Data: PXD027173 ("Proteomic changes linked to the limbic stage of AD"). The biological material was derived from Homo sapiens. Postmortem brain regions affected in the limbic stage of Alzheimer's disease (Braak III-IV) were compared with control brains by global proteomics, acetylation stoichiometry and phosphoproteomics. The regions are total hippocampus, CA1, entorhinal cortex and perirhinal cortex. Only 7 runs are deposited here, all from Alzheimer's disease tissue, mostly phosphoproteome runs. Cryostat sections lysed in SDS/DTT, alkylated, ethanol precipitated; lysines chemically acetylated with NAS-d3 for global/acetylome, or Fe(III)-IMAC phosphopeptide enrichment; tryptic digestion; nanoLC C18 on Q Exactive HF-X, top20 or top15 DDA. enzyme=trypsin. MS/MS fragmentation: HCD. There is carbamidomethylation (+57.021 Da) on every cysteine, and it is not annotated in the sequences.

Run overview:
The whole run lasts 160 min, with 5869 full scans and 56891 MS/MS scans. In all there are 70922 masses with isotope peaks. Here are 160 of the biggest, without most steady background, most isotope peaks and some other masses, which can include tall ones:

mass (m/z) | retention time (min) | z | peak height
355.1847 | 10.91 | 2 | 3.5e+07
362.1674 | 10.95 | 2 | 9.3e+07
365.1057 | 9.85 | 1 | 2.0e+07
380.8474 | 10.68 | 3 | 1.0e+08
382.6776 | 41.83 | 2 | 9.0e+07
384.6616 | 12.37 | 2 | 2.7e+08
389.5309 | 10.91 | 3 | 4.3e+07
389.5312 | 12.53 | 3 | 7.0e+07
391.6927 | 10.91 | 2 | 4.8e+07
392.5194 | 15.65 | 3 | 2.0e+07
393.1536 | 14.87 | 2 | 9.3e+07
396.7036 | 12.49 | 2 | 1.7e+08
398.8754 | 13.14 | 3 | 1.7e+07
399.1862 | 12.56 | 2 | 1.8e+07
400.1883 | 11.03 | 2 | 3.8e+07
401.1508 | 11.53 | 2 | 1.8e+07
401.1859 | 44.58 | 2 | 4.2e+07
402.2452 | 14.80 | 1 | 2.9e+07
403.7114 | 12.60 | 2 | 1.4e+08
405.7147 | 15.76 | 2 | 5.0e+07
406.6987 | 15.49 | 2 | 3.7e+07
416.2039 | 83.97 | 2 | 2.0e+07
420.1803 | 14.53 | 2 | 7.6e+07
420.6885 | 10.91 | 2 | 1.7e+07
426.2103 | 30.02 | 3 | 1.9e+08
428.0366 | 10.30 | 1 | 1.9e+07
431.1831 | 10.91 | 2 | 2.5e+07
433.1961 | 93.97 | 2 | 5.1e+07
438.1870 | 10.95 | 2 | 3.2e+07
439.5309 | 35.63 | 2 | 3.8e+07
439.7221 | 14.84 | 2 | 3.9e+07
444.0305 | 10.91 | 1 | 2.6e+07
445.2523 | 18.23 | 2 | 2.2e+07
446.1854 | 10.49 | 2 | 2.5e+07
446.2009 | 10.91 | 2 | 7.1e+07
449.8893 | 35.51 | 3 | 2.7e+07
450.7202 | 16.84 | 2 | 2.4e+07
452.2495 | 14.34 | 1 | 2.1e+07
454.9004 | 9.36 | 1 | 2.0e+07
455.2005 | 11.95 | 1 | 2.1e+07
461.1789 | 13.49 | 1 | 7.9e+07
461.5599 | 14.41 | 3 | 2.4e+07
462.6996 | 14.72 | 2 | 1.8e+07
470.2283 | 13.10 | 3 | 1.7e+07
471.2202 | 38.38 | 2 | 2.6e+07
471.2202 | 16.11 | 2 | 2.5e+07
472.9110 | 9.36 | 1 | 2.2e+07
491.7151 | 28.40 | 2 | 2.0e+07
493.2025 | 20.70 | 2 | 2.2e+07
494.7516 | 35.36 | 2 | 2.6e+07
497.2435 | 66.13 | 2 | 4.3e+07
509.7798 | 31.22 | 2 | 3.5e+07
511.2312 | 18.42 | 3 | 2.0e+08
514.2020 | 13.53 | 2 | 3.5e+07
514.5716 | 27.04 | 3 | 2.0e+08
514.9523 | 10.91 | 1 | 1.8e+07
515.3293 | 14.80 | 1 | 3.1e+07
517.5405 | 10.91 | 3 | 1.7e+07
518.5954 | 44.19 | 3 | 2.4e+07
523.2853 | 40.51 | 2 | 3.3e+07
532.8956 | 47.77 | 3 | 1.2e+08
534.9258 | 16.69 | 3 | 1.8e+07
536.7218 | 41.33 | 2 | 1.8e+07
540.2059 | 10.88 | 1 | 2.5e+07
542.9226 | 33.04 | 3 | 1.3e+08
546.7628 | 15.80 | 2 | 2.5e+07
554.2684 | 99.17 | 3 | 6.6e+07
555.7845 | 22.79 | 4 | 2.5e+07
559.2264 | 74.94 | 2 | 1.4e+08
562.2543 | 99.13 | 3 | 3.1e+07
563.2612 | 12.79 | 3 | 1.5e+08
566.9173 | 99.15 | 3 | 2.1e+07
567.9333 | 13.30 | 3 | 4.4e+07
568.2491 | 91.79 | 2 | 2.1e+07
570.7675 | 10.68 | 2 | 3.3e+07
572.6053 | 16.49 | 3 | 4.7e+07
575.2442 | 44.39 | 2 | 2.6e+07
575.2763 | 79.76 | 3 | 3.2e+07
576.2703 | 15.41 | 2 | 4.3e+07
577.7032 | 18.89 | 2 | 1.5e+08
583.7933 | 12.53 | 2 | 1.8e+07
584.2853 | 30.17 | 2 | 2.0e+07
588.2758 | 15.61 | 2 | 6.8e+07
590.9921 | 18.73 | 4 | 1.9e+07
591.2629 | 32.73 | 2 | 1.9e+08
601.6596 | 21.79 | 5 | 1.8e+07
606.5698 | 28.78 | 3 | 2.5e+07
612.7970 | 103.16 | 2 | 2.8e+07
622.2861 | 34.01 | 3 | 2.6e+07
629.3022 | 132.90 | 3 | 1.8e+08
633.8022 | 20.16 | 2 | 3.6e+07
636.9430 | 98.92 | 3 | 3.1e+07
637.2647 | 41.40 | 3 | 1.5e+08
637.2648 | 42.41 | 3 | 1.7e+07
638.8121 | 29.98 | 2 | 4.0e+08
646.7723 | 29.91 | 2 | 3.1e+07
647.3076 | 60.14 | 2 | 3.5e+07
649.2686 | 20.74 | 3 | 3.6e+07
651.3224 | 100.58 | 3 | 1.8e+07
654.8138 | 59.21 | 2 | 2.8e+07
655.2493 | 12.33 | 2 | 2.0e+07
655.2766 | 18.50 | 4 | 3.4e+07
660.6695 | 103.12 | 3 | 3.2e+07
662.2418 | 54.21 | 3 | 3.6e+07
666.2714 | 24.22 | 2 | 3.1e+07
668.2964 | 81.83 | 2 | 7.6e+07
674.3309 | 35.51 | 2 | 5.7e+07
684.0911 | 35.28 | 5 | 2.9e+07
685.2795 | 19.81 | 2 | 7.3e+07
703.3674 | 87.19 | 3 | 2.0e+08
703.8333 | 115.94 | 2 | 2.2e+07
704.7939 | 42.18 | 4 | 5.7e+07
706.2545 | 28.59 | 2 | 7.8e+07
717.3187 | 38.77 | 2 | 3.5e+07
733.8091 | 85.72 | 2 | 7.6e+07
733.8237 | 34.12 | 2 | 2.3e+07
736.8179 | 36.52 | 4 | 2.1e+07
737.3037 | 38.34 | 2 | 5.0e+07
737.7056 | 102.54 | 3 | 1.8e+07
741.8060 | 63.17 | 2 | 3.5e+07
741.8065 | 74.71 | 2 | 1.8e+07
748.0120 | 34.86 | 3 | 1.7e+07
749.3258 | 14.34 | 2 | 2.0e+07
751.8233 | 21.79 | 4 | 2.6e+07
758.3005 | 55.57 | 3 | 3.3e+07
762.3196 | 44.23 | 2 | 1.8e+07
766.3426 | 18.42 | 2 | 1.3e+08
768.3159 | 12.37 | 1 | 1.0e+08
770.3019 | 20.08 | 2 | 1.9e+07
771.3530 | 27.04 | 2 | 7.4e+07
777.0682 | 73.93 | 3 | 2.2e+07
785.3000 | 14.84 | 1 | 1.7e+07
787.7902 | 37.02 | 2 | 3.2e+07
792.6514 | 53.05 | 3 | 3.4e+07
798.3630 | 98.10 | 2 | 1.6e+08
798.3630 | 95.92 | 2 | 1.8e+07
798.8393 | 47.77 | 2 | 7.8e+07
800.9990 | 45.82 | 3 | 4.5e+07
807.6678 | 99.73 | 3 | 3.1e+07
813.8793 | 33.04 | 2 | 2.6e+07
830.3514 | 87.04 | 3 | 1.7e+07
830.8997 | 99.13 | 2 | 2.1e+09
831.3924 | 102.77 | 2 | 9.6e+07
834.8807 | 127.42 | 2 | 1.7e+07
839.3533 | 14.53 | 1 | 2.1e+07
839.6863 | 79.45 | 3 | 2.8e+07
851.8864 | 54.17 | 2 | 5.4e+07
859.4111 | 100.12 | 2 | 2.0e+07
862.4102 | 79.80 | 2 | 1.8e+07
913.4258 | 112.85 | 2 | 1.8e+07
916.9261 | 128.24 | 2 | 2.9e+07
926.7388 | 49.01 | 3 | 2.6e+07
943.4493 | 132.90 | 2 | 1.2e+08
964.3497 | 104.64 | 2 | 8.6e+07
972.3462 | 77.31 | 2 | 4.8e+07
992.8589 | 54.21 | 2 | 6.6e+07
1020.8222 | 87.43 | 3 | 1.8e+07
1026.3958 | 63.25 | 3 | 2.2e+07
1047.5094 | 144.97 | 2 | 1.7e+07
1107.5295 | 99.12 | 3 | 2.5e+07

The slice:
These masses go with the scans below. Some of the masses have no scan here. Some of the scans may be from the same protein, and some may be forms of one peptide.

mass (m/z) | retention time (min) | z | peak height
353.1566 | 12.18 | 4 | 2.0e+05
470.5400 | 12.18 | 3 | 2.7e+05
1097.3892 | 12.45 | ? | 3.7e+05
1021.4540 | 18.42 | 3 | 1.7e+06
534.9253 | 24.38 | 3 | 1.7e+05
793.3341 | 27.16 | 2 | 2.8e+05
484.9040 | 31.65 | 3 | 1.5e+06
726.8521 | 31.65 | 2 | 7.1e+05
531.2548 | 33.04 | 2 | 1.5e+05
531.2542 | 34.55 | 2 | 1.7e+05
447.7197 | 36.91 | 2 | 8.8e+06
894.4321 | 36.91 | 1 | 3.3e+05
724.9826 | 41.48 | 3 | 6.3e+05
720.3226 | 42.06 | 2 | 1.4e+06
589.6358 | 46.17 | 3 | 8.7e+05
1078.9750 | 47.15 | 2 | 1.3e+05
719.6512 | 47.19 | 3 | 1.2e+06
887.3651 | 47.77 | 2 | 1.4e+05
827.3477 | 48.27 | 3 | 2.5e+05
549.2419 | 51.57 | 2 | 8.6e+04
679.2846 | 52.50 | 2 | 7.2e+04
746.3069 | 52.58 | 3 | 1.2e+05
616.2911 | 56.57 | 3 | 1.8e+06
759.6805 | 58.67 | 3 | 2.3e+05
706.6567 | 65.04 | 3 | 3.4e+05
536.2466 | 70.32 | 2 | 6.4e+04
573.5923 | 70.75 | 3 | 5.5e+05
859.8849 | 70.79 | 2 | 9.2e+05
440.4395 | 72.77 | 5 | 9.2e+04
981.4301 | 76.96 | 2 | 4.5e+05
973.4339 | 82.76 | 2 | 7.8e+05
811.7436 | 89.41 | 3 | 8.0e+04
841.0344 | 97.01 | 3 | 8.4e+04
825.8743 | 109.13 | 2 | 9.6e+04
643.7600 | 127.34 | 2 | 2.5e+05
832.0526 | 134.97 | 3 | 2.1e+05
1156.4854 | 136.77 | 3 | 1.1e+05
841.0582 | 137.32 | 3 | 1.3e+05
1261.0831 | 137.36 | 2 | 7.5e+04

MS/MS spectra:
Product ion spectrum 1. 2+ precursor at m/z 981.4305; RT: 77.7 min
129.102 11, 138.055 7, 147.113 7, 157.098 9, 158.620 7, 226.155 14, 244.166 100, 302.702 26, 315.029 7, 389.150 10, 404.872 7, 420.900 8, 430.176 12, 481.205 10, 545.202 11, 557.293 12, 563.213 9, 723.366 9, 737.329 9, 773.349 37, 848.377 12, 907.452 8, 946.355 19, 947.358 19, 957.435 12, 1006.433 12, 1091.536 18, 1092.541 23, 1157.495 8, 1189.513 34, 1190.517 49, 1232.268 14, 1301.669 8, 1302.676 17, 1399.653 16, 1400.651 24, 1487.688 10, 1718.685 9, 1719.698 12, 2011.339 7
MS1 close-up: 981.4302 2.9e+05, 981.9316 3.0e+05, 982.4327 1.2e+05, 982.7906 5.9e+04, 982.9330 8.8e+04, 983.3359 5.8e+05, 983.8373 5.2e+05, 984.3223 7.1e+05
Peaks accounted for: 147.113: y1 +K | 244.166: y2 +P | 557.293: y5 +PTD | 1189.513: y11 | 1399.653: y13 +PI | 389.150: b4 | 563.213: b6 +SS | 773.349: b8 +PI | 957.435: b10 +PS | 1718.685: b17 | 129.102: y1-18 | 226.155: y2-18 | 723.366: y7-98 | 907.452: y9-98 | 1091.536: y11-98 | 1301.669: y13-98 | 545.202: b6-18 | 1092.541: y11-98 isotope | 1190.517: y11 isotope | 1400.651: y13 isotope | 1719.698: b17 isotope
Possible peptides:
- M(+15.99)GPSSSPIPSPSPS(+79.97)PTDPK | 65%
- M(+15.99)GPSSSPIPSPS(+79.97)PSPTDPK | 25%
The peaks do not settle the modification site.
Source protein: Protein kinase C gamma type (PRKCG, P05129)

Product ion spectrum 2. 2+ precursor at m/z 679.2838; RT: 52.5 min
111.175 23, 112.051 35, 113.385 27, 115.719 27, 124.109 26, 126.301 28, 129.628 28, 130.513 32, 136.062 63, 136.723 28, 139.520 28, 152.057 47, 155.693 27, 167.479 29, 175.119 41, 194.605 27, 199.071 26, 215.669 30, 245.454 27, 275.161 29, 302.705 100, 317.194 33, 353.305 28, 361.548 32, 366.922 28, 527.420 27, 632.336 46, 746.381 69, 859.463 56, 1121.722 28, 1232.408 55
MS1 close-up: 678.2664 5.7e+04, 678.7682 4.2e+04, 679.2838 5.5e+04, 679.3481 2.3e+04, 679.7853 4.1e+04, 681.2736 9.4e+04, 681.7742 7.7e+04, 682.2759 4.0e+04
Peaks accounted for: 175.119: y1 +R | 317.194: y3 +AA | 632.336: y6 +SEV | 746.381: y7 +N | 859.463: y8 +L
Possible peptides:
- S(+79.97)DSELNSEVAAR | 65%
- SDS(+79.97)ELNSEVAAR | 25%
The peaks do not settle the modification site.
Source protein: Plasma membrane ascorbate-dependent reductase CYBRD1 (CYBRD1, Q53TN4)

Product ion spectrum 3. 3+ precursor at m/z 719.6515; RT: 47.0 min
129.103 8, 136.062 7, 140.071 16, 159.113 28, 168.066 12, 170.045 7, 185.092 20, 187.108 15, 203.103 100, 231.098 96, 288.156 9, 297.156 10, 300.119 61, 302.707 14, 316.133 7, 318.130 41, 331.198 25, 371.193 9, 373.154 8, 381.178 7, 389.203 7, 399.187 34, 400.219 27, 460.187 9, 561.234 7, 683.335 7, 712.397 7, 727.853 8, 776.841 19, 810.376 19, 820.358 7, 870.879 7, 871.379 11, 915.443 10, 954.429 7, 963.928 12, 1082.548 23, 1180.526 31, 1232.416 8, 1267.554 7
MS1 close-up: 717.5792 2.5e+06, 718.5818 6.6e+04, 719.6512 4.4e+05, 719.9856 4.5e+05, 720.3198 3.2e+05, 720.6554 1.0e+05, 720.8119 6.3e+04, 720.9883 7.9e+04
Peaks accounted for: 331.198: y3 +PSK | 810.376: y7 | 954.429: y9 +GS | 1180.526: y11 +PE | 1267.554: y12 +S | 776.841: y15(2+) +GPM | 820.358: y16(2+) +S | 870.879: y17(2+) +T | 963.928: y19(2+) +SV | 231.098: b2 +TE | 318.130: b3 +S | 129.103: y1-18 | 400.219: y4-98 | 712.397: y7-98 | 1082.548: y11-98 | 727.853: y15-98(2+) | 300.119: b3-18 | 399.187: b4-18 | 203.103: a2 | 159.113: int(SV-28) | 185.092: int(SP) | 187.108: int(SV) | 288.156: int(SVT) | 316.133: int(PMS) | 373.154: int(SGPM) | 871.379: y17(2+) isotope
Possible peptides:
- TESVTSGPMSPEGSPSKS(+79.97)PSK | 95%
Source protein: Beta-adducin (ADD2, P35612)

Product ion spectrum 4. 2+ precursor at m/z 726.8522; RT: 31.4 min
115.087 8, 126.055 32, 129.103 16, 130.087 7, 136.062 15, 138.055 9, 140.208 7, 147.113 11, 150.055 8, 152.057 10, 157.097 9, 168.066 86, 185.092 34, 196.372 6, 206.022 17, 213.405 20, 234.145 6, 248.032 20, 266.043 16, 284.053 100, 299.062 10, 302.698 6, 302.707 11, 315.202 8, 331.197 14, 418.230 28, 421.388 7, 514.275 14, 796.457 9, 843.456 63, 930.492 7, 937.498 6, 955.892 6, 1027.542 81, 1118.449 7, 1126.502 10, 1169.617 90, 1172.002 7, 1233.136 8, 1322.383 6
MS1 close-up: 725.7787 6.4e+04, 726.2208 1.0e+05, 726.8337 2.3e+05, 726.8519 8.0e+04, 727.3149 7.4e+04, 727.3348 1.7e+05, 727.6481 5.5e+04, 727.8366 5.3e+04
Peaks accounted for: 147.113: y1 +K | 234.145: y2 +S | 331.197: y3 +P | 418.230: y4 +S | 129.103: y1-18 | 130.087: y1-17 | 796.457: y8-98 | 937.498: b9-98
Possible peptides:
- EAETKS(+79.97)PLVSPSK | 85%
Source protein: Beta-adducin (ADD2, P35612)

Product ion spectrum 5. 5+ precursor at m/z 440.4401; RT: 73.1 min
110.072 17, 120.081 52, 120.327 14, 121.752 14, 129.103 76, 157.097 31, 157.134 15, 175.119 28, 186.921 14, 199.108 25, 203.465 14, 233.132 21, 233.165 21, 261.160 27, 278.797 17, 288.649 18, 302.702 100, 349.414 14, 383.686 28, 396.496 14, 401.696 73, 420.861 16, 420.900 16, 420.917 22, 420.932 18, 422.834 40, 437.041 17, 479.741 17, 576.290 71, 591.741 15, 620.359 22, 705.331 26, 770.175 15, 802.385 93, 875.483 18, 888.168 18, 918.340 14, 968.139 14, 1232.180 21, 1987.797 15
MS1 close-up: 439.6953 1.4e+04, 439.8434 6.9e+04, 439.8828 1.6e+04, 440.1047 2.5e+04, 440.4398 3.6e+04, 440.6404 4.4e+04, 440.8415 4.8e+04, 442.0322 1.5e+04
Peaks accounted for: 175.119: y1 +R | 576.290: y4 +HTY | 288.649: y4(2+) | 705.331: y5 +E | 802.385: y6 +P | 401.696: y6(2+) | 479.741: y8(2+) +GV | 110.072: imm(H) | 120.081: imm(F)
Possible peptides:
- ETKKHVLFGTVGVPEHTYR | 90%
Source protein: Thy-1 membrane glycoprotein (THY1, P04216)

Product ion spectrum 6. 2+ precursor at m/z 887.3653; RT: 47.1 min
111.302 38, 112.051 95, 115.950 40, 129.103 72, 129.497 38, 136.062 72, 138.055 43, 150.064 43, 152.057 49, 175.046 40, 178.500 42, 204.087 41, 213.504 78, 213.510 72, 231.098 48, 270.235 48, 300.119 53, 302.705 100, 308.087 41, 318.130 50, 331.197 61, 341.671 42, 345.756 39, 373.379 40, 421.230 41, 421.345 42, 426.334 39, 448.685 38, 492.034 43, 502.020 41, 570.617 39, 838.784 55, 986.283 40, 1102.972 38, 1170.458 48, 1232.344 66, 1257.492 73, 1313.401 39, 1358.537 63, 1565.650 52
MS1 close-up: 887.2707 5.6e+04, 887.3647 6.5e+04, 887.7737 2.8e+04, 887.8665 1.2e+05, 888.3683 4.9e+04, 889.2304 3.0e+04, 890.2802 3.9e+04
Peaks accounted for: 331.197: y3 +PSK | 231.098: b2 +TE | 318.130: b3 +S | 1170.458: b11 | 129.103: y1-18 | 300.119: b3-18
Possible peptides:
- TESVT(+79.97)SGPM(+15.99)SPEGSPSK | 30%
- TESVTSGPM(+15.99)SPEGS(+79.97)PSK | 25%
- TESVTS(+79.97)GPM(+15.99)SPEGSPSK | 15%
- TESVTSGPM(+15.99)S(+79.97)PEGSPSK | 15%
The peaks do not settle the modification site.
Source protein: Beta-adducin (ADD2, P35612)

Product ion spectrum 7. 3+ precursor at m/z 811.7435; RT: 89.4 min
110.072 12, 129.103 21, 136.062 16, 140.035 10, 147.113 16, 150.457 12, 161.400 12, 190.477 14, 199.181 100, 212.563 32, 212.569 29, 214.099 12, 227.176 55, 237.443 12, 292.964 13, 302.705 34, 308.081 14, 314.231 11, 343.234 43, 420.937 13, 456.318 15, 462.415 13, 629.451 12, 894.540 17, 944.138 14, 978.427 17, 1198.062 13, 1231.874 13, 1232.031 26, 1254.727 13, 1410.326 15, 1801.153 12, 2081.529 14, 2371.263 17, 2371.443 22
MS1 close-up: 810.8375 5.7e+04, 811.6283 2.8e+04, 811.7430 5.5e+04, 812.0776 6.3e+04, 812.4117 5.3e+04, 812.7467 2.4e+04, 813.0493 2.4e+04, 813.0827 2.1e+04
Peaks accounted for: 147.113: y1 +K | 343.234: y3 +PV | 456.318: y4 +L | 894.540: y8 | 227.176: b2 +LL | 129.103: y1-18 | 199.181: a2 | 110.072: imm(H)
Possible peptides:
- LLESQEPAHAQPAS(+79.97)PQNVLPVK | 60%
Source protein: Ubiquitin-protein ligase E3B (UBE3B, Q7Z3V4), if the peptide is right

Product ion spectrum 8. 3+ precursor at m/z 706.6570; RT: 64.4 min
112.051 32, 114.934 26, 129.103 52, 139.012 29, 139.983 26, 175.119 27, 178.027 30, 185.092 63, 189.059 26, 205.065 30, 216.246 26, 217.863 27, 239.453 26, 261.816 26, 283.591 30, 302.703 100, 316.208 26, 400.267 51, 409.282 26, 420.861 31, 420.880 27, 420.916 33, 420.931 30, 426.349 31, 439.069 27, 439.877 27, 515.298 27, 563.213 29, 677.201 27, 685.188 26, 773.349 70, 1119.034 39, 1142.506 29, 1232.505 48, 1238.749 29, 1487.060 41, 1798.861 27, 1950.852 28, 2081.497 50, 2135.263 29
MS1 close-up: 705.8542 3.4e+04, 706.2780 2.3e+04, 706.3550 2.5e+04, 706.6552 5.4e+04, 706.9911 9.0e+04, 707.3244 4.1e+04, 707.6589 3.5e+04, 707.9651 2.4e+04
Peaks accounted for: 175.119: y1 +R | 400.267: y3 +PK | 515.298: y4 +D | 205.065: b2 +M(+15.99)G | 563.213: b6 | 773.349: b8 +PI | 1798.861: y17-18
Possible peptides:
- M(+15.99)GPSSSPIPSPSPS(+79.97)PTDPKR | 35%
- M(+15.99)GPSSSPIPSPS(+79.97)PSPTDPKR | 25%
- M(+15.99)GPSSSPIPS(+79.97)PSPSPTDPKR | 25%
- M(+15.99)GPSSSPIPSPSPSPT(+79.97)DPKR | 5%
The peaks do not settle the modification site.
Source protein: Protein kinase C gamma type (PRKCG, P05129)

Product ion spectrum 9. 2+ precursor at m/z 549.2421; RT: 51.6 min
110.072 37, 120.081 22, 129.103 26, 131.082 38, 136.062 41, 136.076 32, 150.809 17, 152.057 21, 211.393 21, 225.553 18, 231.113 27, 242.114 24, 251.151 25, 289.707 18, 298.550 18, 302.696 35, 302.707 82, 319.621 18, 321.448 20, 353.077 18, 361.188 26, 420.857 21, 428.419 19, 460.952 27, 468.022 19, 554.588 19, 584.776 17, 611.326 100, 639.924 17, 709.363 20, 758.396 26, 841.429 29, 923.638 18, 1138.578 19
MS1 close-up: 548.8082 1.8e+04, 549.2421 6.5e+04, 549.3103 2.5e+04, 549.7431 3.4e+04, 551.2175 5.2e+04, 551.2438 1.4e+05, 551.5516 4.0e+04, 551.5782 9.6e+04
Peaks accounted for: 611.326: y6 | 758.396: y7 +F | 841.429: y8-98 | 242.114: b3-98 | 131.082: a2 | 120.081: imm(F)
Possible peptides:
- SAT(+79.97)FPNAGPR | 60%
- S(+79.97)ATFPNAGPR | 25%
The peaks do not settle the modification site.
Source protein: Ras-specific guanine nucleotide-releasing factor RalGPS2 (RALGPS2, Q86X27)

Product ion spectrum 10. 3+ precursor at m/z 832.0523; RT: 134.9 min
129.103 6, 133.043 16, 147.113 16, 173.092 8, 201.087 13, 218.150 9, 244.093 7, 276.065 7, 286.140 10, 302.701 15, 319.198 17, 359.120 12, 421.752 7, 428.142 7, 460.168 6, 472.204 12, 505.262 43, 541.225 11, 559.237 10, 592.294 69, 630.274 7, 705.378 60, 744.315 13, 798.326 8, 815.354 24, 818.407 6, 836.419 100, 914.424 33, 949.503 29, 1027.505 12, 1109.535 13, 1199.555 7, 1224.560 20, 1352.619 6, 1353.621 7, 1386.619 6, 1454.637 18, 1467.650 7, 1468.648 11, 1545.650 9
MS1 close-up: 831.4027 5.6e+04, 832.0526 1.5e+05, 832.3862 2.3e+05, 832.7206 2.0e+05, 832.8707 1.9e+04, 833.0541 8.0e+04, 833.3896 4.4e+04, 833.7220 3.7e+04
Peaks accounted for: 147.113: y1 +K | 218.150: y2 +A | 319.198: y3 +T | 505.262: y5 +GE | 592.294: y6 +S | 705.378: y7 +L | 836.419: y8 +M | 949.503: y9 +I | 1109.535: y10 +C | 1224.560: y11 +D | 1352.619: y13 +GA | 1467.650: y14 +D | 201.087: b2 +AE | 460.168: b5 +GSD | 559.237: b6 +V | 630.274: b7 +A | 744.315: b8 +N | 815.354: b9 +A | 914.424: b10 +V | 1027.505: b11 +L | 1199.555: b13 +DG | 1545.650: b16 +ADC | 129.103: y1-18 | 818.407: y8-18 | 541.225: b6-18 | 798.326: b9-17 | 173.092: a2 | 244.093: int(DGA) | 276.065: int(DC) | 286.140: int(DVA) | 359.120: int(DGAD) | 133.043: imm(C(cam)) | 1353.621: y13 isotope | 1468.648: y14 isotope
Possible peptides:
- AEGSDVANAVLDGADCIMLSGETAK | 99%
Source protein: Pyruvate kinase PKM (PKM, P14618)

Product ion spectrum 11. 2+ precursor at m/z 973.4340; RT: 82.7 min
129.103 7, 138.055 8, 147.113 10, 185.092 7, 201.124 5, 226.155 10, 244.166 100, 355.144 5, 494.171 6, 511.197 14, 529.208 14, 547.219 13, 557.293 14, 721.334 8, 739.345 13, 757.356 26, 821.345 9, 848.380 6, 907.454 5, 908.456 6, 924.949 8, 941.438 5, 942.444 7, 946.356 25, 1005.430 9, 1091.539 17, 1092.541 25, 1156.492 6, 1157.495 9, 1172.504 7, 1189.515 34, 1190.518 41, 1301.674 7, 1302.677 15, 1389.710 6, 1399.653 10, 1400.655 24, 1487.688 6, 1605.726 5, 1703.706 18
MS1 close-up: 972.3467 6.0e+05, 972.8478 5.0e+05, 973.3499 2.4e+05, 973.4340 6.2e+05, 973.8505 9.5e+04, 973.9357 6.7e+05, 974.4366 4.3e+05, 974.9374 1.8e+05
Peaks accounted for: 147.113: y1 +K | 244.166: y2 +P | 557.293: y5 +PTD | 821.345: y7 +PS(+79.97) | 1005.430: y9 +PS | 1189.515: y11 +PS | 1399.653: y13 +PI | 547.219: b6 | 757.356: b8 +PI | 941.438: b10 +PS | 129.103: y1-18 | 226.155: y2-18 | 907.454: y9-98 | 1091.539: y11-98 | 1301.674: y13-98 | 355.144: b4-18 | 529.208: b6-18 | 739.345: b8-18 | 185.092: int(PS) | 908.456: y9-98 isotope | 1190.518: y11 isotope
Possible peptides:
- MGPSSSPIPSPSPS(+79.97)PTDPK | 85%
Source protein: Protein kinase C gamma type (PRKCG, P05129)

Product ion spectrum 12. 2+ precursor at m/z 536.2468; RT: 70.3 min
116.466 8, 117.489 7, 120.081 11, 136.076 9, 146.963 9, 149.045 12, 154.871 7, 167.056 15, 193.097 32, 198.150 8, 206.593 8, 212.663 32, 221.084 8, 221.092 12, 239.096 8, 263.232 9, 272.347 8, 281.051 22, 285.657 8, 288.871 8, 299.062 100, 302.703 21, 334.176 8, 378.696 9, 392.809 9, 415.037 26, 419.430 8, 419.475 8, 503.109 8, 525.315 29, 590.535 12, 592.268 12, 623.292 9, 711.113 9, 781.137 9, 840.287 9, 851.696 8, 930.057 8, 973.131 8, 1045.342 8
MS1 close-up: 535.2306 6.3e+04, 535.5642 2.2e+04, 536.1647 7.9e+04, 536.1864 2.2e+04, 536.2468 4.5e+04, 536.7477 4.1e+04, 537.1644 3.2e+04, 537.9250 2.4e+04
Peaks accounted for: 623.292: y5 | 221.092: b2 +GY | 334.176: b3 +L | 525.315: y5-98 | 193.097: a2 | 136.076: imm(Y)
Possible peptides:
- GYLDPAVT(+79.97)R | 90%
Source protein: Formin-like protein 2 (FMNL2, Q96PY5)

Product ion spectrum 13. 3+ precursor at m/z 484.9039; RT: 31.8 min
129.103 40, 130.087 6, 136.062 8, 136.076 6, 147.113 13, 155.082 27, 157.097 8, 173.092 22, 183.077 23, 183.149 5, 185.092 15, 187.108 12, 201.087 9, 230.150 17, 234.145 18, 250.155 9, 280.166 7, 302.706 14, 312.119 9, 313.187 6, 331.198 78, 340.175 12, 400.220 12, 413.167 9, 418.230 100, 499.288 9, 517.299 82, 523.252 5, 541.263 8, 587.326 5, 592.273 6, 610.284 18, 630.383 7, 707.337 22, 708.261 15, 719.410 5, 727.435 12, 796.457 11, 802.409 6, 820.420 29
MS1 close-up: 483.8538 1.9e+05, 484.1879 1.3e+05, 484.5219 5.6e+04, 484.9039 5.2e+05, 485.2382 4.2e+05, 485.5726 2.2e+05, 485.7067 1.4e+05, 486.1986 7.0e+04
Same neutral mass as scan 4, in a different charge state and at about the same time. The peaks in common include scan 4's y1, y2, y3 and y4.
Peaks accounted for: 147.113: y1 +K | 234.145: y2 +S | 331.198: y3 +P | 418.230: y4 +S | 517.299: y5 +V | 630.383: y6 +L | 727.435: y7 +P | 201.087: b2 +EA | 610.284: b11(2+) | 129.103: y1-18 | 130.087: y1-17 | 313.187: y3-18 | 157.097: y3-18(2+) | 400.220: y4-18 | 499.288: y5-18 | 796.457: y8-98 | 183.077: b2-18 | 312.119: b3-18 | 413.167: b4-18 | 541.263: b5-18 | 708.261: b6-18 | 173.092: a2 | 185.092: int(SP) | 187.108: int(VS) | 230.150: int(TK)
Possible peptides:
- EAETKS(+79.97)PLVSPSK | 70%
- EAET(+79.97)KSPLVSPSK | 25%
The peaks do not settle the modification site.
Source protein: Beta-adducin (ADD2, P35612)

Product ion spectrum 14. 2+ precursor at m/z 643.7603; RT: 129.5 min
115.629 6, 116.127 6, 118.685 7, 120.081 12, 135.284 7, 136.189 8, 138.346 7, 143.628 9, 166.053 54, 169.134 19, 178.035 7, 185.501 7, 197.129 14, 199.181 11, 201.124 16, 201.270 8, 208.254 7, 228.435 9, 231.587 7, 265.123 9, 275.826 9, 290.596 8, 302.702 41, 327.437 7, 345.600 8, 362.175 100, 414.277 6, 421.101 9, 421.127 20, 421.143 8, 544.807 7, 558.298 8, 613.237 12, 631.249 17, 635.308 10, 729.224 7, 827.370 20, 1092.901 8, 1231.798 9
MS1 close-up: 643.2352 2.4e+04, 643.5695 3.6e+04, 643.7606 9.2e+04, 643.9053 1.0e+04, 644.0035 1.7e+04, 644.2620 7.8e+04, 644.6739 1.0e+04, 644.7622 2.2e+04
Peaks accounted for: 166.053: y1 +M(+15.99) | 265.123: y2 +V | 362.175: y3 +P | 558.298: y5 +PV | 729.224: b6 | 201.124: y2-64 | 631.249: b6-98 | 827.370: b8-98
Possible peptides:
- S(+79.97)PTS(+79.97)PVPVPVM(+15.99) | 75%
- SPT(+79.97)S(+79.97)PVPVPVM(+15.99) | 10%
- S(+79.97)PT(+79.97)SPVPVPVM(+15.99) | 5%
The peaks do not settle the modification site.
Source protein: Protein kinase C gamma type (PRKCG, P05129)

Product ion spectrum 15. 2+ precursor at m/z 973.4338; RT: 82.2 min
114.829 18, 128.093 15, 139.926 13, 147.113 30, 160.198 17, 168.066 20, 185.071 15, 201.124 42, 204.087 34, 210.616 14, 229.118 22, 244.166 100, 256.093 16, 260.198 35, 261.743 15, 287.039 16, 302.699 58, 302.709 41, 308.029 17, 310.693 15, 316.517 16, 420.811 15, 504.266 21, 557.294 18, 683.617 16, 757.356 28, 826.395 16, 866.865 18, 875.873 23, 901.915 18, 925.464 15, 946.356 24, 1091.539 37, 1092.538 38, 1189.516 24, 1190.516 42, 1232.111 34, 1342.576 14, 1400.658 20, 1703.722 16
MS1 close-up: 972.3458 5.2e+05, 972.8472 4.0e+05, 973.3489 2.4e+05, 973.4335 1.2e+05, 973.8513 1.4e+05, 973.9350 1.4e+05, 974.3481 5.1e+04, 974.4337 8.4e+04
The same precursor as scan 11. A modification may sit on another residue here, which would move the fragments between the two sites. Shared peaks include that scan's b8, y1, y2, y5 and y11.
Peaks accounted for: 147.113: y1 +K | 244.166: y2 +P | 557.294: y5 +PTD | 925.464: y9 | 1189.516: y11 +PS(+79.97) | 757.356: b8 | 1091.539: y11-98 | 1092.538: y11-98 isotope
Possible peptides:
- MGPSSSPIPS(+79.97)PSPSPTDPK | 80%
- MGPSSSPIPSPSPS(+79.97)PTDPK | 5%
The peaks do not settle the modification site.
Source protein: Protein kinase C gamma type (PRKCG, P05129)

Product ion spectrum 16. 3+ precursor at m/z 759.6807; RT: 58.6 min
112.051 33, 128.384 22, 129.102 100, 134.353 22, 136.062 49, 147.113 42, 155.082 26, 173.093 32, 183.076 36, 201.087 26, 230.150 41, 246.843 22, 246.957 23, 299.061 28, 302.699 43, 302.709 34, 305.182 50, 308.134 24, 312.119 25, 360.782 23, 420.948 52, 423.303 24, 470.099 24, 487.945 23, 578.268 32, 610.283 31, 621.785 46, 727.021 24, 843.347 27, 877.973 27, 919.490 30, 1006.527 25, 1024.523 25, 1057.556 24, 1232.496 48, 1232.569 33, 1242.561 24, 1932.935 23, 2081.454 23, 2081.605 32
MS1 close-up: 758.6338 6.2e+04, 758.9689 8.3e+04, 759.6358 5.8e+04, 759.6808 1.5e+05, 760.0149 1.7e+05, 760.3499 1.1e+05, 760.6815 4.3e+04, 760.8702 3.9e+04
Peaks accounted for: 147.113: y1 +K | 305.182: y3 +GT | 843.347: y7 | 578.268: y10(2+) +PSK | 1242.561: y11 +S | 621.785: y11(2+) | 201.087: b2 +EA | 610.283: b11(2+) | 129.102: y1-18 | 230.150: y2-18 | 1057.556: y10-98 | 183.076: b2-18 | 312.119: b3-18 | 1024.523: b10-98 | 173.093: a2 | 727.021: precursor-98(3+)
Possible peptides:
- EAETKS(+79.97)PLVSPSKS(+79.97)LEEGTK | 75%
- EAETKS(+79.97)PLVSPS(+79.97)KSLEEGTK | 5%
- EAET(+79.97)KSPLVSPSKS(+79.97)LEEGTK | 5%
The peaks do not settle the modification site.
Source protein: Beta-adducin (ADD2, P35612)

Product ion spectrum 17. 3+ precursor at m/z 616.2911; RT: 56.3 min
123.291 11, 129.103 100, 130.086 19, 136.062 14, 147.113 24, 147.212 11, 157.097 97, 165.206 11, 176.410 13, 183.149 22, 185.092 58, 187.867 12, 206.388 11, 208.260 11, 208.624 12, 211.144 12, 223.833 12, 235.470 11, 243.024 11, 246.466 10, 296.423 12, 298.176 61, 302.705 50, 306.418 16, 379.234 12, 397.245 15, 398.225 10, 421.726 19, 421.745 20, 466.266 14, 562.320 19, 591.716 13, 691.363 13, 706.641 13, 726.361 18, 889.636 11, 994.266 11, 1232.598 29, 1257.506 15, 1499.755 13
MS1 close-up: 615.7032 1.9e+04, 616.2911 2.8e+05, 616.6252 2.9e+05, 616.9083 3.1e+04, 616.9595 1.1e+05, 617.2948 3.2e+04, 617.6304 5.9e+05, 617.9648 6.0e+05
Peaks accounted for: 147.113: y1 +K | 562.320: y5 | 691.363: y6 +E | 185.092: b2 +SP | 298.176: b3 +L | 397.245: b4 +V | 129.103: y1-18 | 130.086: y1-17 | 726.361: y13-98(2+) | 379.234: b4-18 | 466.266: b5-98 | 157.097: a2 | 183.149: int(PL-28) | 211.144: int(PL)
Possible peptides:
- SPLVS(+79.97)PSKS(+79.97)LEEGTKK | 50%
- SPLVS(+79.97)PS(+79.97)KSLEEGTKK | 30%
- SPLVSPS(+79.97)KS(+79.97)LEEGTKK | 10%
The peaks do not settle the modification site.
Source protein: Beta-adducin (ADD2, P35612)

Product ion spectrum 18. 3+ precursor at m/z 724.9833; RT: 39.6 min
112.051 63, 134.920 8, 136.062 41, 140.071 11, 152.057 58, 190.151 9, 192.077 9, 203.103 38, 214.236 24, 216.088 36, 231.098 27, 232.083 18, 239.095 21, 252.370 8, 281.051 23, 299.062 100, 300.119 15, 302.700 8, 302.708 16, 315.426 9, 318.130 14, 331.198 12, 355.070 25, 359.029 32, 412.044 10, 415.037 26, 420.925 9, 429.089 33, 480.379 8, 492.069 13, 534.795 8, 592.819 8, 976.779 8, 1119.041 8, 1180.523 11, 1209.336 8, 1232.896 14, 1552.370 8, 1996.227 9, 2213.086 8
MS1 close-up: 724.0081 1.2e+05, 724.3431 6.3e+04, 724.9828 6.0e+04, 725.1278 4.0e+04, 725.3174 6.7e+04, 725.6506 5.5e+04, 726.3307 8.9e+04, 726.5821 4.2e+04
Peaks accounted for: 331.198: y3 +PSK | 1180.523: y11 | 231.098: b2 +TE | 318.130: b3 +S | 300.119: b3-18 | 203.103: a2
Possible peptides:
- TESVTSGPM(+15.99)SPEGSPSKS(+79.97)PSK | 25%
- TESVTSGPM(+15.99)SPEGS(+79.97)PSKSPSK | 25%
- TESVTSGPM(+15.99)SPEGSPS(+79.97)KSPSK | 10%
The peaks do not settle the modification site.
Source protein: Beta-adducin (ADD2, P35612), if the peptide is right

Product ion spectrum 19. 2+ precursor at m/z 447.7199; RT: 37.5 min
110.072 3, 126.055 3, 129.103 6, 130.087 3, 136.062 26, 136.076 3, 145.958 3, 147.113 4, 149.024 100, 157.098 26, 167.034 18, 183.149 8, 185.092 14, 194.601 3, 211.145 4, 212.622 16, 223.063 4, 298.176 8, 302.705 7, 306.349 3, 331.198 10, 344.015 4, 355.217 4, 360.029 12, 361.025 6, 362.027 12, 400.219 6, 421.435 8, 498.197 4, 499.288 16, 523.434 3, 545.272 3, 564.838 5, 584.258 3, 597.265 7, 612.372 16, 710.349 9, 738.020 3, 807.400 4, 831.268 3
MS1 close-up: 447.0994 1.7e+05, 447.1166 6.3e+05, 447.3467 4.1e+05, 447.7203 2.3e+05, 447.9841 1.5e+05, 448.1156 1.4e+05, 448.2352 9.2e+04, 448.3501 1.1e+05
Peaks accounted for: 147.113: y1 +K | 331.198: y3 +PS | 498.197: y4 +S(+79.97) | 597.265: y5 +V | 710.349: y6 +L | 807.400: y7 +P | 185.092: b2 +SP | 298.176: b3 +L | 129.103: y1-18 | 130.087: y1-17 | 400.219: y4-98 | 499.288: y5-98 | 612.372: y6-98 | 355.217: y7-98(2+) | 157.098: a2
Possible peptides:
- SPLVS(+79.97)PSK | 98%
Source protein: Beta-adducin (ADD2, P35612)

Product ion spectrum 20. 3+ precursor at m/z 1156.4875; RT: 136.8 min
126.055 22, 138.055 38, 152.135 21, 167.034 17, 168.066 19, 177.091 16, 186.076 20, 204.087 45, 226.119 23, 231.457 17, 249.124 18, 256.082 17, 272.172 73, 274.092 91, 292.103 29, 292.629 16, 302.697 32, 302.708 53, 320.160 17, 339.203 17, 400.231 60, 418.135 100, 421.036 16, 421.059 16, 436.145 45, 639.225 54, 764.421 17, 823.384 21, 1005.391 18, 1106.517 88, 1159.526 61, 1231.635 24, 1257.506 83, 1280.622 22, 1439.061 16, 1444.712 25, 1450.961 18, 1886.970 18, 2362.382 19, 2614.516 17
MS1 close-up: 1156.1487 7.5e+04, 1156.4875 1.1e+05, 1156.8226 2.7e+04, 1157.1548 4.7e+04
Peaks accounted for: 823.384: y7 | 1106.517: y9 +PW | 1444.712: y12 +PQL
Possible peptides:
- S(+79.97)EGFELYNNSTQN(+0.98)GSPESPQLPWAEYSEPK picked at isotope +1 | 35%
- S(+79.97)EGFELYN(+0.98)NSTQNGSPESPQLPWAEYSEPK picked at isotope +1 | 5%
- S(+79.97)EGFELYNN(+0.98)STQNGSPESPQLPWAEYSEPK picked at isotope +1 | 5%
Source protein: Afadin (AFDN, P55196), if the peptide is right

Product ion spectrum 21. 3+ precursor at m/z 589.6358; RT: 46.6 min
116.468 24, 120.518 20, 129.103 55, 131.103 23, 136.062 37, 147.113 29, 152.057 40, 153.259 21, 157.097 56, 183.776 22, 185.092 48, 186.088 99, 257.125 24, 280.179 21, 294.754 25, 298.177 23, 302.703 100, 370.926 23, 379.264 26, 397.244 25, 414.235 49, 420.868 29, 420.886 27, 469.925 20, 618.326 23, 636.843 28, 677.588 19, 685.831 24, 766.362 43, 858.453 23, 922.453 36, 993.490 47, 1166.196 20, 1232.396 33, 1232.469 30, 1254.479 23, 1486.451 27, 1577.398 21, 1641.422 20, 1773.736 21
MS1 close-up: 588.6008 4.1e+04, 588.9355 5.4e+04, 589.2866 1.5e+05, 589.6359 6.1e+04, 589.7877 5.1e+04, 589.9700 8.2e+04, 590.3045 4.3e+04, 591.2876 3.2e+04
Peaks accounted for: 147.113: y1 +K | 685.831: y12(2+) | 185.092: b2 +SP | 298.177: b3 +L | 397.244: b4 +V | 129.103: y1-18 | 636.843: y12-98(2+) | 157.097: a2
Possible peptides:
- SPLVS(+79.97)PSKSLEEGTKK | 35%
- SPLVSPSKSLEEGT(+79.97)KK | 25%
- SPLVSPSKS(+79.97)LEEGTKK | 15%
- SPLVSPS(+79.97)KSLEEGTKK | 10%
The peaks do not settle the modification site.
Source protein: Beta-adducin (ADD2, P35612)

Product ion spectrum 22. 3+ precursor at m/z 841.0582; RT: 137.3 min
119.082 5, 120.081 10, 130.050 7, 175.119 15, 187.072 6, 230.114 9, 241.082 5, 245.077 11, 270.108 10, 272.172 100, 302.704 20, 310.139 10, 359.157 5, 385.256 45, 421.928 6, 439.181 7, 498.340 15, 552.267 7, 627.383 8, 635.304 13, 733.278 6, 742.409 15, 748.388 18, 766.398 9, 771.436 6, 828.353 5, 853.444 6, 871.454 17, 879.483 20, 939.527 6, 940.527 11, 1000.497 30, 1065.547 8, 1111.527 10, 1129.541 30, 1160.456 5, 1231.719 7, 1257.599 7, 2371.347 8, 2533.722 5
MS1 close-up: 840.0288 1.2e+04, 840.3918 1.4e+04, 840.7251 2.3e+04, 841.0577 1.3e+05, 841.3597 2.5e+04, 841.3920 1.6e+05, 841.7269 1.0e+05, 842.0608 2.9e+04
Peaks accounted for: 175.119: y1 +R | 272.172: y2 +P | 385.256: y3 +L | 498.340: y4 +I | 627.383: y5 +E | 742.409: y6 +D | 871.454: y7 +E | 1000.497: y8 +E | 1129.541: y9 +E | 1257.599: y10 +Q | 853.444: y7-18 | 1111.527: y9-18 | 310.139: b3-98 | 439.181: b4-98 | 552.267: b5-98 | 733.278: b6-18 | 766.398: b7-98 | 879.483: b8-98 | 1065.547: b10-98 | 187.072: int(GE) | 230.114: int(TQ) | 245.077: int(ED) | 359.157: int(ETQ)
Possible peptides:
- T(+79.97)PEELTILGETQEEEDEILPR | 95%
Source protein: H(+)/Cl(-) exchange transporter 6 (CLCN6, P51797)

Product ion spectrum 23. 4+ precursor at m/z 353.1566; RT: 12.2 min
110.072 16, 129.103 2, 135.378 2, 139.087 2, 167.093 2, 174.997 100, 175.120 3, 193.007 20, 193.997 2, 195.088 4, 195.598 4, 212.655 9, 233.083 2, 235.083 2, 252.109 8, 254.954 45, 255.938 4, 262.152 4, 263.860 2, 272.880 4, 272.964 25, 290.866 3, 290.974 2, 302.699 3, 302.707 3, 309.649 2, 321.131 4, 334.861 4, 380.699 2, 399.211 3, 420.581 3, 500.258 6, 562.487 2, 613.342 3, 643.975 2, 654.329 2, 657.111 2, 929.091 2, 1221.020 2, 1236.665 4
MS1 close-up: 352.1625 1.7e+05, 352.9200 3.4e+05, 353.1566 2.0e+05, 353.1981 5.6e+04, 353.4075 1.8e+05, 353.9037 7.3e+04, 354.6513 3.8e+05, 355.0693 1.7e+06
Peaks accounted for: 175.120: y1 +R | 262.152: y2 +S | 399.211: y3 +H | 500.258: y4 +T | 613.342: y5 +L | 252.109: b2 +HN | 235.083: b2-17 | 321.131: b3-98 | 110.072: imm(H)
Possible peptides:
- HNS(+79.97)PSGHLTHSR | 95%
Source protein: Testis-expressed protein 2 (TEX2, Q8IWB9)

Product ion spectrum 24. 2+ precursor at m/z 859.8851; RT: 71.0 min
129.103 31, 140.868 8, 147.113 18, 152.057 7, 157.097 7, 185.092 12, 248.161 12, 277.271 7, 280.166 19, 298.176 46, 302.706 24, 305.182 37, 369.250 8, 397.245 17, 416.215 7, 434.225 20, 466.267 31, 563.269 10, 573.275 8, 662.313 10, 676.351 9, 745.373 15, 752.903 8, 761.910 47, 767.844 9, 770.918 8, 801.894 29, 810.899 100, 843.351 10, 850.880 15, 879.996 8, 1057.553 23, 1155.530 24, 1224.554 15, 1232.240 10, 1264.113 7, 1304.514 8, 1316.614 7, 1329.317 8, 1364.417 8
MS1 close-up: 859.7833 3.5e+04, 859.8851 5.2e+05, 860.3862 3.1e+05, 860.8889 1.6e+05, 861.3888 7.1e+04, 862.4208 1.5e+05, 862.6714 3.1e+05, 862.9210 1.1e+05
Compared with scan 19, the neutral mass is about 824.33 Da heavier. The peaks in common include scan 19's b2, b3 and y1. Shifted by that mass: scan 19's y3 to 1155.530 (y10 here).
Peaks accounted for: 147.113: y1 +K | 248.161: y2 +T | 305.182: y3 +G | 434.225: y4 +E | 563.269: y5 +E | 676.351: y6 +L | 843.351: y7 +S(+79.97) | 1155.530: y10 +PSK | 767.844: y13(2+) +LVS(+79.97) | 185.092: b2 +SP | 298.176: b3 +L | 397.245: b4 +V | 129.103: y1-18 | 416.215: y4-18 | 745.373: y7-98 | 1057.553: y10-98 | 1224.554: y11-98 | 1304.514: y11-18 | 662.313: y12-98(2+) | 280.166: b3-18 | 466.267: b5-98 | 1316.614: b12-98 | 157.097: a2 | 369.250: a4 | 810.899: precursor-98(2+) | 850.880: precursor-18(2+)
Possible peptides:
- SPLVS(+79.97)PSKS(+79.97)LEEGTK | 98%
Source protein: Beta-adducin (ADD2, P35612)

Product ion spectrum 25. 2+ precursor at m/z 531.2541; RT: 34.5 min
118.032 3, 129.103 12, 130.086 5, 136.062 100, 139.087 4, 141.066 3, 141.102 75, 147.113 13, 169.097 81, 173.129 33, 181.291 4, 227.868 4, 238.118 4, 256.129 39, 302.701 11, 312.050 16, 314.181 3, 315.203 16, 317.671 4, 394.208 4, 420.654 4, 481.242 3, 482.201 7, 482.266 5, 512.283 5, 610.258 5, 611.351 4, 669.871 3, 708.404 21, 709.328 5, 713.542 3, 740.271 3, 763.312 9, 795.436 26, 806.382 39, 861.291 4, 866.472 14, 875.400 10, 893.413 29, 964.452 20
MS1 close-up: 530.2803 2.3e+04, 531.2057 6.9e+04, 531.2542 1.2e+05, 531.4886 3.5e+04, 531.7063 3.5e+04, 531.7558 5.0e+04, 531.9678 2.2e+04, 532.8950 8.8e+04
Peaks accounted for: 147.113: y1 +K | 315.203: y3 +PA | 482.201: y4 +S(+79.97) | 610.258: y5 +Q | 709.328: y6 +V | 806.382: y7 +P | 893.413: y8 +S | 964.452: y9 +A | 169.097: b2 +PA | 256.129: b3 +S | 129.103: y1-18 | 130.086: y1-17 | 512.283: y5-98 | 611.351: y6-98 | 708.404: y7-98 | 795.436: y8-98 | 875.400: y8-18 | 866.472: y9-98 | 238.118: b3-18 | 141.102: a2 | 482.266: precursor-98(2+)
Possible peptides:
- PASPVQS(+79.97)PAK | 99%
Source protein: Beta-adducin (ADD2, P35612)

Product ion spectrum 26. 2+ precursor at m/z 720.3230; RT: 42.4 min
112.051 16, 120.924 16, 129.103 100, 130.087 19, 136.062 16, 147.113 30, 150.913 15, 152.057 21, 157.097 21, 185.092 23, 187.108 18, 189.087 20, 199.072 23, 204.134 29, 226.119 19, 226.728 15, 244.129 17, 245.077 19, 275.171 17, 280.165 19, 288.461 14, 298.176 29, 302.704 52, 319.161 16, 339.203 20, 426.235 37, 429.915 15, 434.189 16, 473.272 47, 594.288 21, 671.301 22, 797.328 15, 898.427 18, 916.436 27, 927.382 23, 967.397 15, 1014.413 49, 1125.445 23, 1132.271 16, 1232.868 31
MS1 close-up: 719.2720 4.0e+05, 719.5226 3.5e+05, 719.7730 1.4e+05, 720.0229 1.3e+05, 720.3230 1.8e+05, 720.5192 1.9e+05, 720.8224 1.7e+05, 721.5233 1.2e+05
Peaks accounted for: 147.113: y1 +K | 204.134: y2 +G | 275.171: y3 +A | 473.272: y5 +PT | 927.382: y9 | 1014.413: y10 +S | 185.092: b2 +SP | 298.176: b3 +L | 426.235: b4 +Q | 129.103: y1-18 | 130.087: y1-17 | 187.108: y2-17 | 916.436: y10-98 | 1125.445: y11-17 | 280.165: b3-18 | 157.097: a2 | 339.203: int(PLQ)
Possible peptides:
- SPLQSAESS(+79.97)PTAGK | 65%
- SPLQSAES(+79.97)SPTAGK | 35%
The peaks do not settle the modification site.
Source protein: Testis-expressed protein 2 (TEX2, Q8IWB9)

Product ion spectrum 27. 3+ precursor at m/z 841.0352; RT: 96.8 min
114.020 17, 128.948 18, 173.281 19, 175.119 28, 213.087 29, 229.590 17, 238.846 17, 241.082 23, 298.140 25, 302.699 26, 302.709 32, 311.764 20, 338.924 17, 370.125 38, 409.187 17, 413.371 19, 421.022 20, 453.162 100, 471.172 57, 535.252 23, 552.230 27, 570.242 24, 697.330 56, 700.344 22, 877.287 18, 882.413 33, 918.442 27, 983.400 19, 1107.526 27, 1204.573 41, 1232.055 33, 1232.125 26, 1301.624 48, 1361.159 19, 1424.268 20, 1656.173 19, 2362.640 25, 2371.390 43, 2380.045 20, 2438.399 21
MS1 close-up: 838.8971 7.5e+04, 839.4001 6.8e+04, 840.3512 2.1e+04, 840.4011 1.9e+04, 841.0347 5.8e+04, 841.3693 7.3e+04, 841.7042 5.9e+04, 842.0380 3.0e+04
Peaks accounted for: 175.119: y1 +R | 697.330: y5 | 882.413: y7 +GQ | 1107.526: y9 +PQ | 1204.573: y10 +P | 1301.624: y11 +P | 918.442: y17-18(2+) | 241.082: b2-98 | 370.125: b3-98 | 471.172: b4-98 | 570.242: b5-98 | 298.140: int(PEA)
Possible peptides:
- (+42.01)-S(+79.97)EETVPEAASPPPPQGQPYFDR | 80%
- (+42.01)-SEETVPEAAS(+79.97)PPPPQGQPYFDR | 10%
The peaks do not settle the modification site.
Source protein: Beta-adducin (ADD2, P35612)

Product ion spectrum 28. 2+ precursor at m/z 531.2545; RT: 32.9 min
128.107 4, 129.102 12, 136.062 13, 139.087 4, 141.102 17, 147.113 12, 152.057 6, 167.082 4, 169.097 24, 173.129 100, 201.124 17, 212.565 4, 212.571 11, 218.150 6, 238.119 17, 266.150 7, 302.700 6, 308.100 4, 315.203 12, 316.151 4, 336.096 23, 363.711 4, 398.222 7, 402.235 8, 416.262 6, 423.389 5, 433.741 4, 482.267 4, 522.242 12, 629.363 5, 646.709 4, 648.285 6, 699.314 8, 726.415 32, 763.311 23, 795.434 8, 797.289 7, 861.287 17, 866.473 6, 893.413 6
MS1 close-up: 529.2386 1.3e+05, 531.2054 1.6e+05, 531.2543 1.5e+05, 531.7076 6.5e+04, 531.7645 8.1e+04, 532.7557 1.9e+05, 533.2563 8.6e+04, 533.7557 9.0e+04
The same precursor as scan 25, but 2 min earlier. A modification may sit on another residue here, which would move the fragments between the two sites. Shared peaks include that scan's b2, y1, y3 and y8.
Peaks accounted for: 147.113: y1 +K | 218.150: y2 +A | 315.203: y3 +P | 402.235: y4 +S | 629.363: y6 +VQ | 726.415: y7 +P | 363.711: y7(2+) | 893.413: y8 +S(+79.97) | 169.097: b2 +PA | 336.096: b3 +S(+79.97) | 129.102: y1-18 | 201.124: y2-17 | 795.434: y8-98 | 398.222: y8-98(2+) | 866.473: y9-98 | 433.741: y9-98(2+) | 238.119: b3-98 | 141.102: a2 | 308.100: a3 | 482.267: precursor-98(2+)
Possible peptides:
- PAS(+79.97)PVQSPAK | 99%
Source protein: Beta-adducin (ADD2, P35612)

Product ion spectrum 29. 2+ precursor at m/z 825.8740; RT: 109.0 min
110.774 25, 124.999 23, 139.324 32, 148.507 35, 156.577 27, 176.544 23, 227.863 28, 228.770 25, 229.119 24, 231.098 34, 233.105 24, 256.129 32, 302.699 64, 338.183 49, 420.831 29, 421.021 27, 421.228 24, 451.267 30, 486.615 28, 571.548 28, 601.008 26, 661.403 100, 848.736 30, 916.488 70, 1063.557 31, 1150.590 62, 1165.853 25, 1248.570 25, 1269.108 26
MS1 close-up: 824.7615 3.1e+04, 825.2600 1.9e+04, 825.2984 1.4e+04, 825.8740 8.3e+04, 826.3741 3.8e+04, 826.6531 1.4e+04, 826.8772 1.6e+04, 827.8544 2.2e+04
Peaks accounted for: 338.183: y2 +YR | 451.267: y3 +L | 661.403: y5 +PI | 1248.570: y10 | 916.488: y8-98 | 1063.557: y9-98 | 1150.590: y10-98 | 256.129: b3-18
Possible peptides:
- TATESFAS(+79.97)DPILYR | 85%
Source protein: Pyruvate kinase PKM (PKM, P14618)

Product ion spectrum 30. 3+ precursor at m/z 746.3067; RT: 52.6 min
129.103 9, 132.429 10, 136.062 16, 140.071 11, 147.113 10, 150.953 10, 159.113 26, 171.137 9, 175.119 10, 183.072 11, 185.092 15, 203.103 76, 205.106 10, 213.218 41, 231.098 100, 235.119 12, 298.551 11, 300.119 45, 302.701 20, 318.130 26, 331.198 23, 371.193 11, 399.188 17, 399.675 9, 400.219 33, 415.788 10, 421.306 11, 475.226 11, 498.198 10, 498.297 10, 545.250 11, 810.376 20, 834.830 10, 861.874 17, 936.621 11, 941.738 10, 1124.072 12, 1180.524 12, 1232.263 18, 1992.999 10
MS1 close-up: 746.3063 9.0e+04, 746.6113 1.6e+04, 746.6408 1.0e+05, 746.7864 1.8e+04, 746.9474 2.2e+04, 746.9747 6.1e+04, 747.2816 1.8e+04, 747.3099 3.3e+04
Compared with scan 3, the neutral mass is about 79.97 Da heavier. The peaks in common include scan 3's b2, b3, y3, y7 and y11.
Peaks accounted for: 147.113: y1 +K | 331.198: y3 +PS | 498.198: y4 +S(+79.97) | 810.376: y7 +PSK | 1180.524: y11 | 231.098: b2 +TE | 318.130: b3 +S | 129.103: y1-18 | 400.219: y4-98 | 861.874: y17-98(2+) | 300.119: b3-18 | 399.188: b4-18 | 203.103: a2 | 185.092: int(SP)
Possible peptides:
- TESVTSGPMS(+79.97)PEGSPSKS(+79.97)PSK | 70%
- TESVTS(+79.97)GPMSPEGSPSKS(+79.97)PSK | 10%
The peaks do not settle the modification site.
Source protein: Beta-adducin (ADD2, P35612)

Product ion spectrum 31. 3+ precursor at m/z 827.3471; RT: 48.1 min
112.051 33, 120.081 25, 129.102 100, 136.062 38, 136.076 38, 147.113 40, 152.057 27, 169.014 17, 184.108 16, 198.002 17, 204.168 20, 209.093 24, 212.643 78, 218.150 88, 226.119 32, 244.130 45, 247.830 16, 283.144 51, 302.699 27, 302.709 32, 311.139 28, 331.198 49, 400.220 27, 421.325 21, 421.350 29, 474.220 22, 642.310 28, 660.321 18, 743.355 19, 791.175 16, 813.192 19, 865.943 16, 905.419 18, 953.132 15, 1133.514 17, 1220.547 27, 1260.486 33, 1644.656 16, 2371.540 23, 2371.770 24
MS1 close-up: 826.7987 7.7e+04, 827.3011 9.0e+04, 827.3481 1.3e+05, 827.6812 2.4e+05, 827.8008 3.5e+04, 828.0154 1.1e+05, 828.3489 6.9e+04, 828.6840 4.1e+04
Peaks accounted for: 147.113: y1 +K | 331.198: y3 +PS | 1260.486: y11 | 244.130: b2 +DK | 474.220: b4 +TE | 660.321: b6 +SV | 905.419: b9 +TSG | 1133.514: b11 +PM | 1220.547: b12 +S | 129.102: y1-18 | 400.220: y4-98 | 226.119: b2-18 | 642.310: b6-18 | 743.355: b7-18
Possible peptides:
- DKTESVTSGPMSPEGS(+79.97)PSKS(+79.97)PSK | 65%
- DKTESVTSGPMSPEGSPS(+79.97)KS(+79.97)PSK | 25%
The peaks do not settle the modification site.
Source protein: Beta-adducin (ADD2, P35612)

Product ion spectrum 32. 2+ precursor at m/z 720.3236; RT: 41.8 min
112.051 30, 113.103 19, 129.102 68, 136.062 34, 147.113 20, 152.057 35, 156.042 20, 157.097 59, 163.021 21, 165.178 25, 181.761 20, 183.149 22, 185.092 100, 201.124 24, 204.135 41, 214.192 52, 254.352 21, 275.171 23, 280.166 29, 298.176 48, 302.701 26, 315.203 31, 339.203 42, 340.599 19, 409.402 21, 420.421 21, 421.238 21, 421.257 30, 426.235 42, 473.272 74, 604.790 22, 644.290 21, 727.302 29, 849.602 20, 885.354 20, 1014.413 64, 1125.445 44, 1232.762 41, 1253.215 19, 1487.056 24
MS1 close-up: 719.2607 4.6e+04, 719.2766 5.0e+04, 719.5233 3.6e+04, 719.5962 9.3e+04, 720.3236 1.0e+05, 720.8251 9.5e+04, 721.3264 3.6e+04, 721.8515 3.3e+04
Peaks accounted for: 147.113: y1 +K | 204.135: y2 +G | 275.171: y3 +A | 473.272: y5 +PT | 727.302: y7 +SS(+79.97) | 1014.413: y10 +SAE | 185.092: b2 +SP | 298.176: b3 +L | 426.235: b4 +Q | 129.102: y1-18 | 1125.445: y11-17 | 280.166: b3-18 | 157.097: a2 | 339.203: int(PLQ)
Possible peptides:
- SPLQSAESS(+79.97)PTAGK | 60%
- SPLQSAES(+79.97)SPTAGK | 35%
The peaks do not settle the modification site.
Source protein: Testis-expressed protein 2 (TEX2, Q8IWB9)

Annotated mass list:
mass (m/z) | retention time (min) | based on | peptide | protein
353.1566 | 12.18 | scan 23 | HNS(+79.97)PSGHLTHSR | TEX2
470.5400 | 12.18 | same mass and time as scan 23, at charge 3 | HNS(+79.97)PSGHLTHSR | TEX2
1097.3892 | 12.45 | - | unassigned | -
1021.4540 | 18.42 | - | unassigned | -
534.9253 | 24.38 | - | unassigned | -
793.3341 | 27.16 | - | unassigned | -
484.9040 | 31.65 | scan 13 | EAETKS(+79.97)PLVSPSK (site uncertain) | ADD2
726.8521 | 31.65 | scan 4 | EAETKS(+79.97)PLVSPSK | ADD2
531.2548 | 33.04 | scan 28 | PAS(+79.97)PVQSPAK | ADD2
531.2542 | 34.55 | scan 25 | PASPVQS(+79.97)PAK | ADD2
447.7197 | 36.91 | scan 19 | SPLVS(+79.97)PSK | ADD2
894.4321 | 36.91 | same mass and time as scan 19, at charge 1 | SPLVS(+79.97)PSK | ADD2
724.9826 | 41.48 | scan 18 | TESVTSGPM(+15.99)SPEGSPSKS(+79.97)PSK (only a guess) | ADD2, if the peptide is right
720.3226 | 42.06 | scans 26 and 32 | SPLQSAESS(+79.97)PTAGK (site uncertain) | TEX2
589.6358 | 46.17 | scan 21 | SPLVS(+79.97)PSKSLEEGTKK (site uncertain) | ADD2
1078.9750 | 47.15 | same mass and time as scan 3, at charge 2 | TESVTSGPMSPEGSPSKS(+79.97)PSK | ADD2
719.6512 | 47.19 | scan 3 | TESVTSGPMSPEGSPSKS(+79.97)PSK | ADD2
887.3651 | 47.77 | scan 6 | TESVT(+79.97)SGPM(+15.99)SPEGSPSK (site uncertain) | ADD2
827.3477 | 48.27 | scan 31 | DKTESVTSGPMSPEGS(+79.97)PSKS(+79.97)PSK (site uncertain) | ADD2
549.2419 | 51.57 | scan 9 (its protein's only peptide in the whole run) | SAT(+79.97)FPNAGPR (site uncertain) | RALGPS2 (rests on one peptide)
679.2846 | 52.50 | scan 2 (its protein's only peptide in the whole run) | S(+79.97)DSELNSEVAAR (site uncertain) | CYBRD1 (rests on one peptide)
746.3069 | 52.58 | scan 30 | TESVTSGPMS(+79.97)PEGSPSKS(+79.97)PSK (site uncertain) | ADD2
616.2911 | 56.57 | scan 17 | SPLVS(+79.97)PSKS(+79.97)LEEGTKK (site uncertain) | ADD2
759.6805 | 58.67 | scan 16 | EAETKS(+79.97)PLVSPSKS(+79.97)LEEGTK (site uncertain) | ADD2
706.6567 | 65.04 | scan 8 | M(+15.99)GPSSSPIPSPSPS(+79.97)PTDPKR (site uncertain) | PRKCG
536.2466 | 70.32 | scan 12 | GYLDPAVT(+79.97)R | FMNL2
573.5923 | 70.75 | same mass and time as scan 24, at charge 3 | SPLVS(+79.97)PSKS(+79.97)LEEGTK | ADD2
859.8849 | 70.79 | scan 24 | SPLVS(+79.97)PSKS(+79.97)LEEGTK | ADD2
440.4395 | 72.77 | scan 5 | ETKKHVLFGTVGVPEHTYR | THY1
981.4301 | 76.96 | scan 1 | M(+15.99)GPSSSPIPSPSPS(+79.97)PTDPK (site uncertain) | PRKCG
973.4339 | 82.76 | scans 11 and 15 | MGPSSSPIPSPSPS(+79.97)PTDPK | PRKCG
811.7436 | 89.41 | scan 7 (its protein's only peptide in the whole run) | LLESQEPAHAQPAS(+79.97)PQNVLPVK (uncertain) | UBE3B, if the peptide is right (rests on one peptide)
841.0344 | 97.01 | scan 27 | (+42.01)-S(+79.97)EETVPEAASPPPPQGQPYFDR (site uncertain) | ADD2
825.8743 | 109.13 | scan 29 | TATESFAS(+79.97)DPILYR | PKM
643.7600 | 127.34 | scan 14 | S(+79.97)PTS(+79.97)PVPVPVM(+15.99) (site uncertain) | PRKCG
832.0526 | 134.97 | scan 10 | AEGSDVANAVLDGADCIMLSGETAK | PKM
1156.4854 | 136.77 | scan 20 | S(+79.97)EGFELYNNSTQN(+0.98)GSPESPQLPWAEYSEPK picked at isotope +1 (only a guess) | AFDN, if the peptide is right
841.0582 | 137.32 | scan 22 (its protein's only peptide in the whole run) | T(+79.97)PEELTILGETQEEEDEILPR | CLCN6 (rests on one peptide)
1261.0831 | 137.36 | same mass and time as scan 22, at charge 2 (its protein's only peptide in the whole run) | T(+79.97)PEELTILGETQEEEDEILPR | CLCN6 (rests on one peptide)

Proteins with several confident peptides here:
- Scans 1, 8, 11, 14 and 15: 3 peptides of Protein kinase C gamma type (PRKCG, P05129). These scans cover residues 317-336 and 687-697 of its 697 residues.
- Scans 3, 4, 6, 13, 16, 17, 19, 21, 24, 25, 27, 28, 30 and 31: 10 peptides of Beta-adducin (ADD2, P35612). These scans cover residues 2-23, 598-628 and 682-704 of its 726 residues. Scan 18 may belong here too.
- Scans 10 and 29: 2 peptides of Pyruvate kinase PKM (PKM, P14618). These scans cover residues 93-106 and 343-367 of its 531 residues.
- Scans 23, 26 and 32: 2 peptides of Testis-expressed protein 2 (TEX2, Q8IWB9). These scans cover residues 734-745 and 794-807 of its 1127 residues.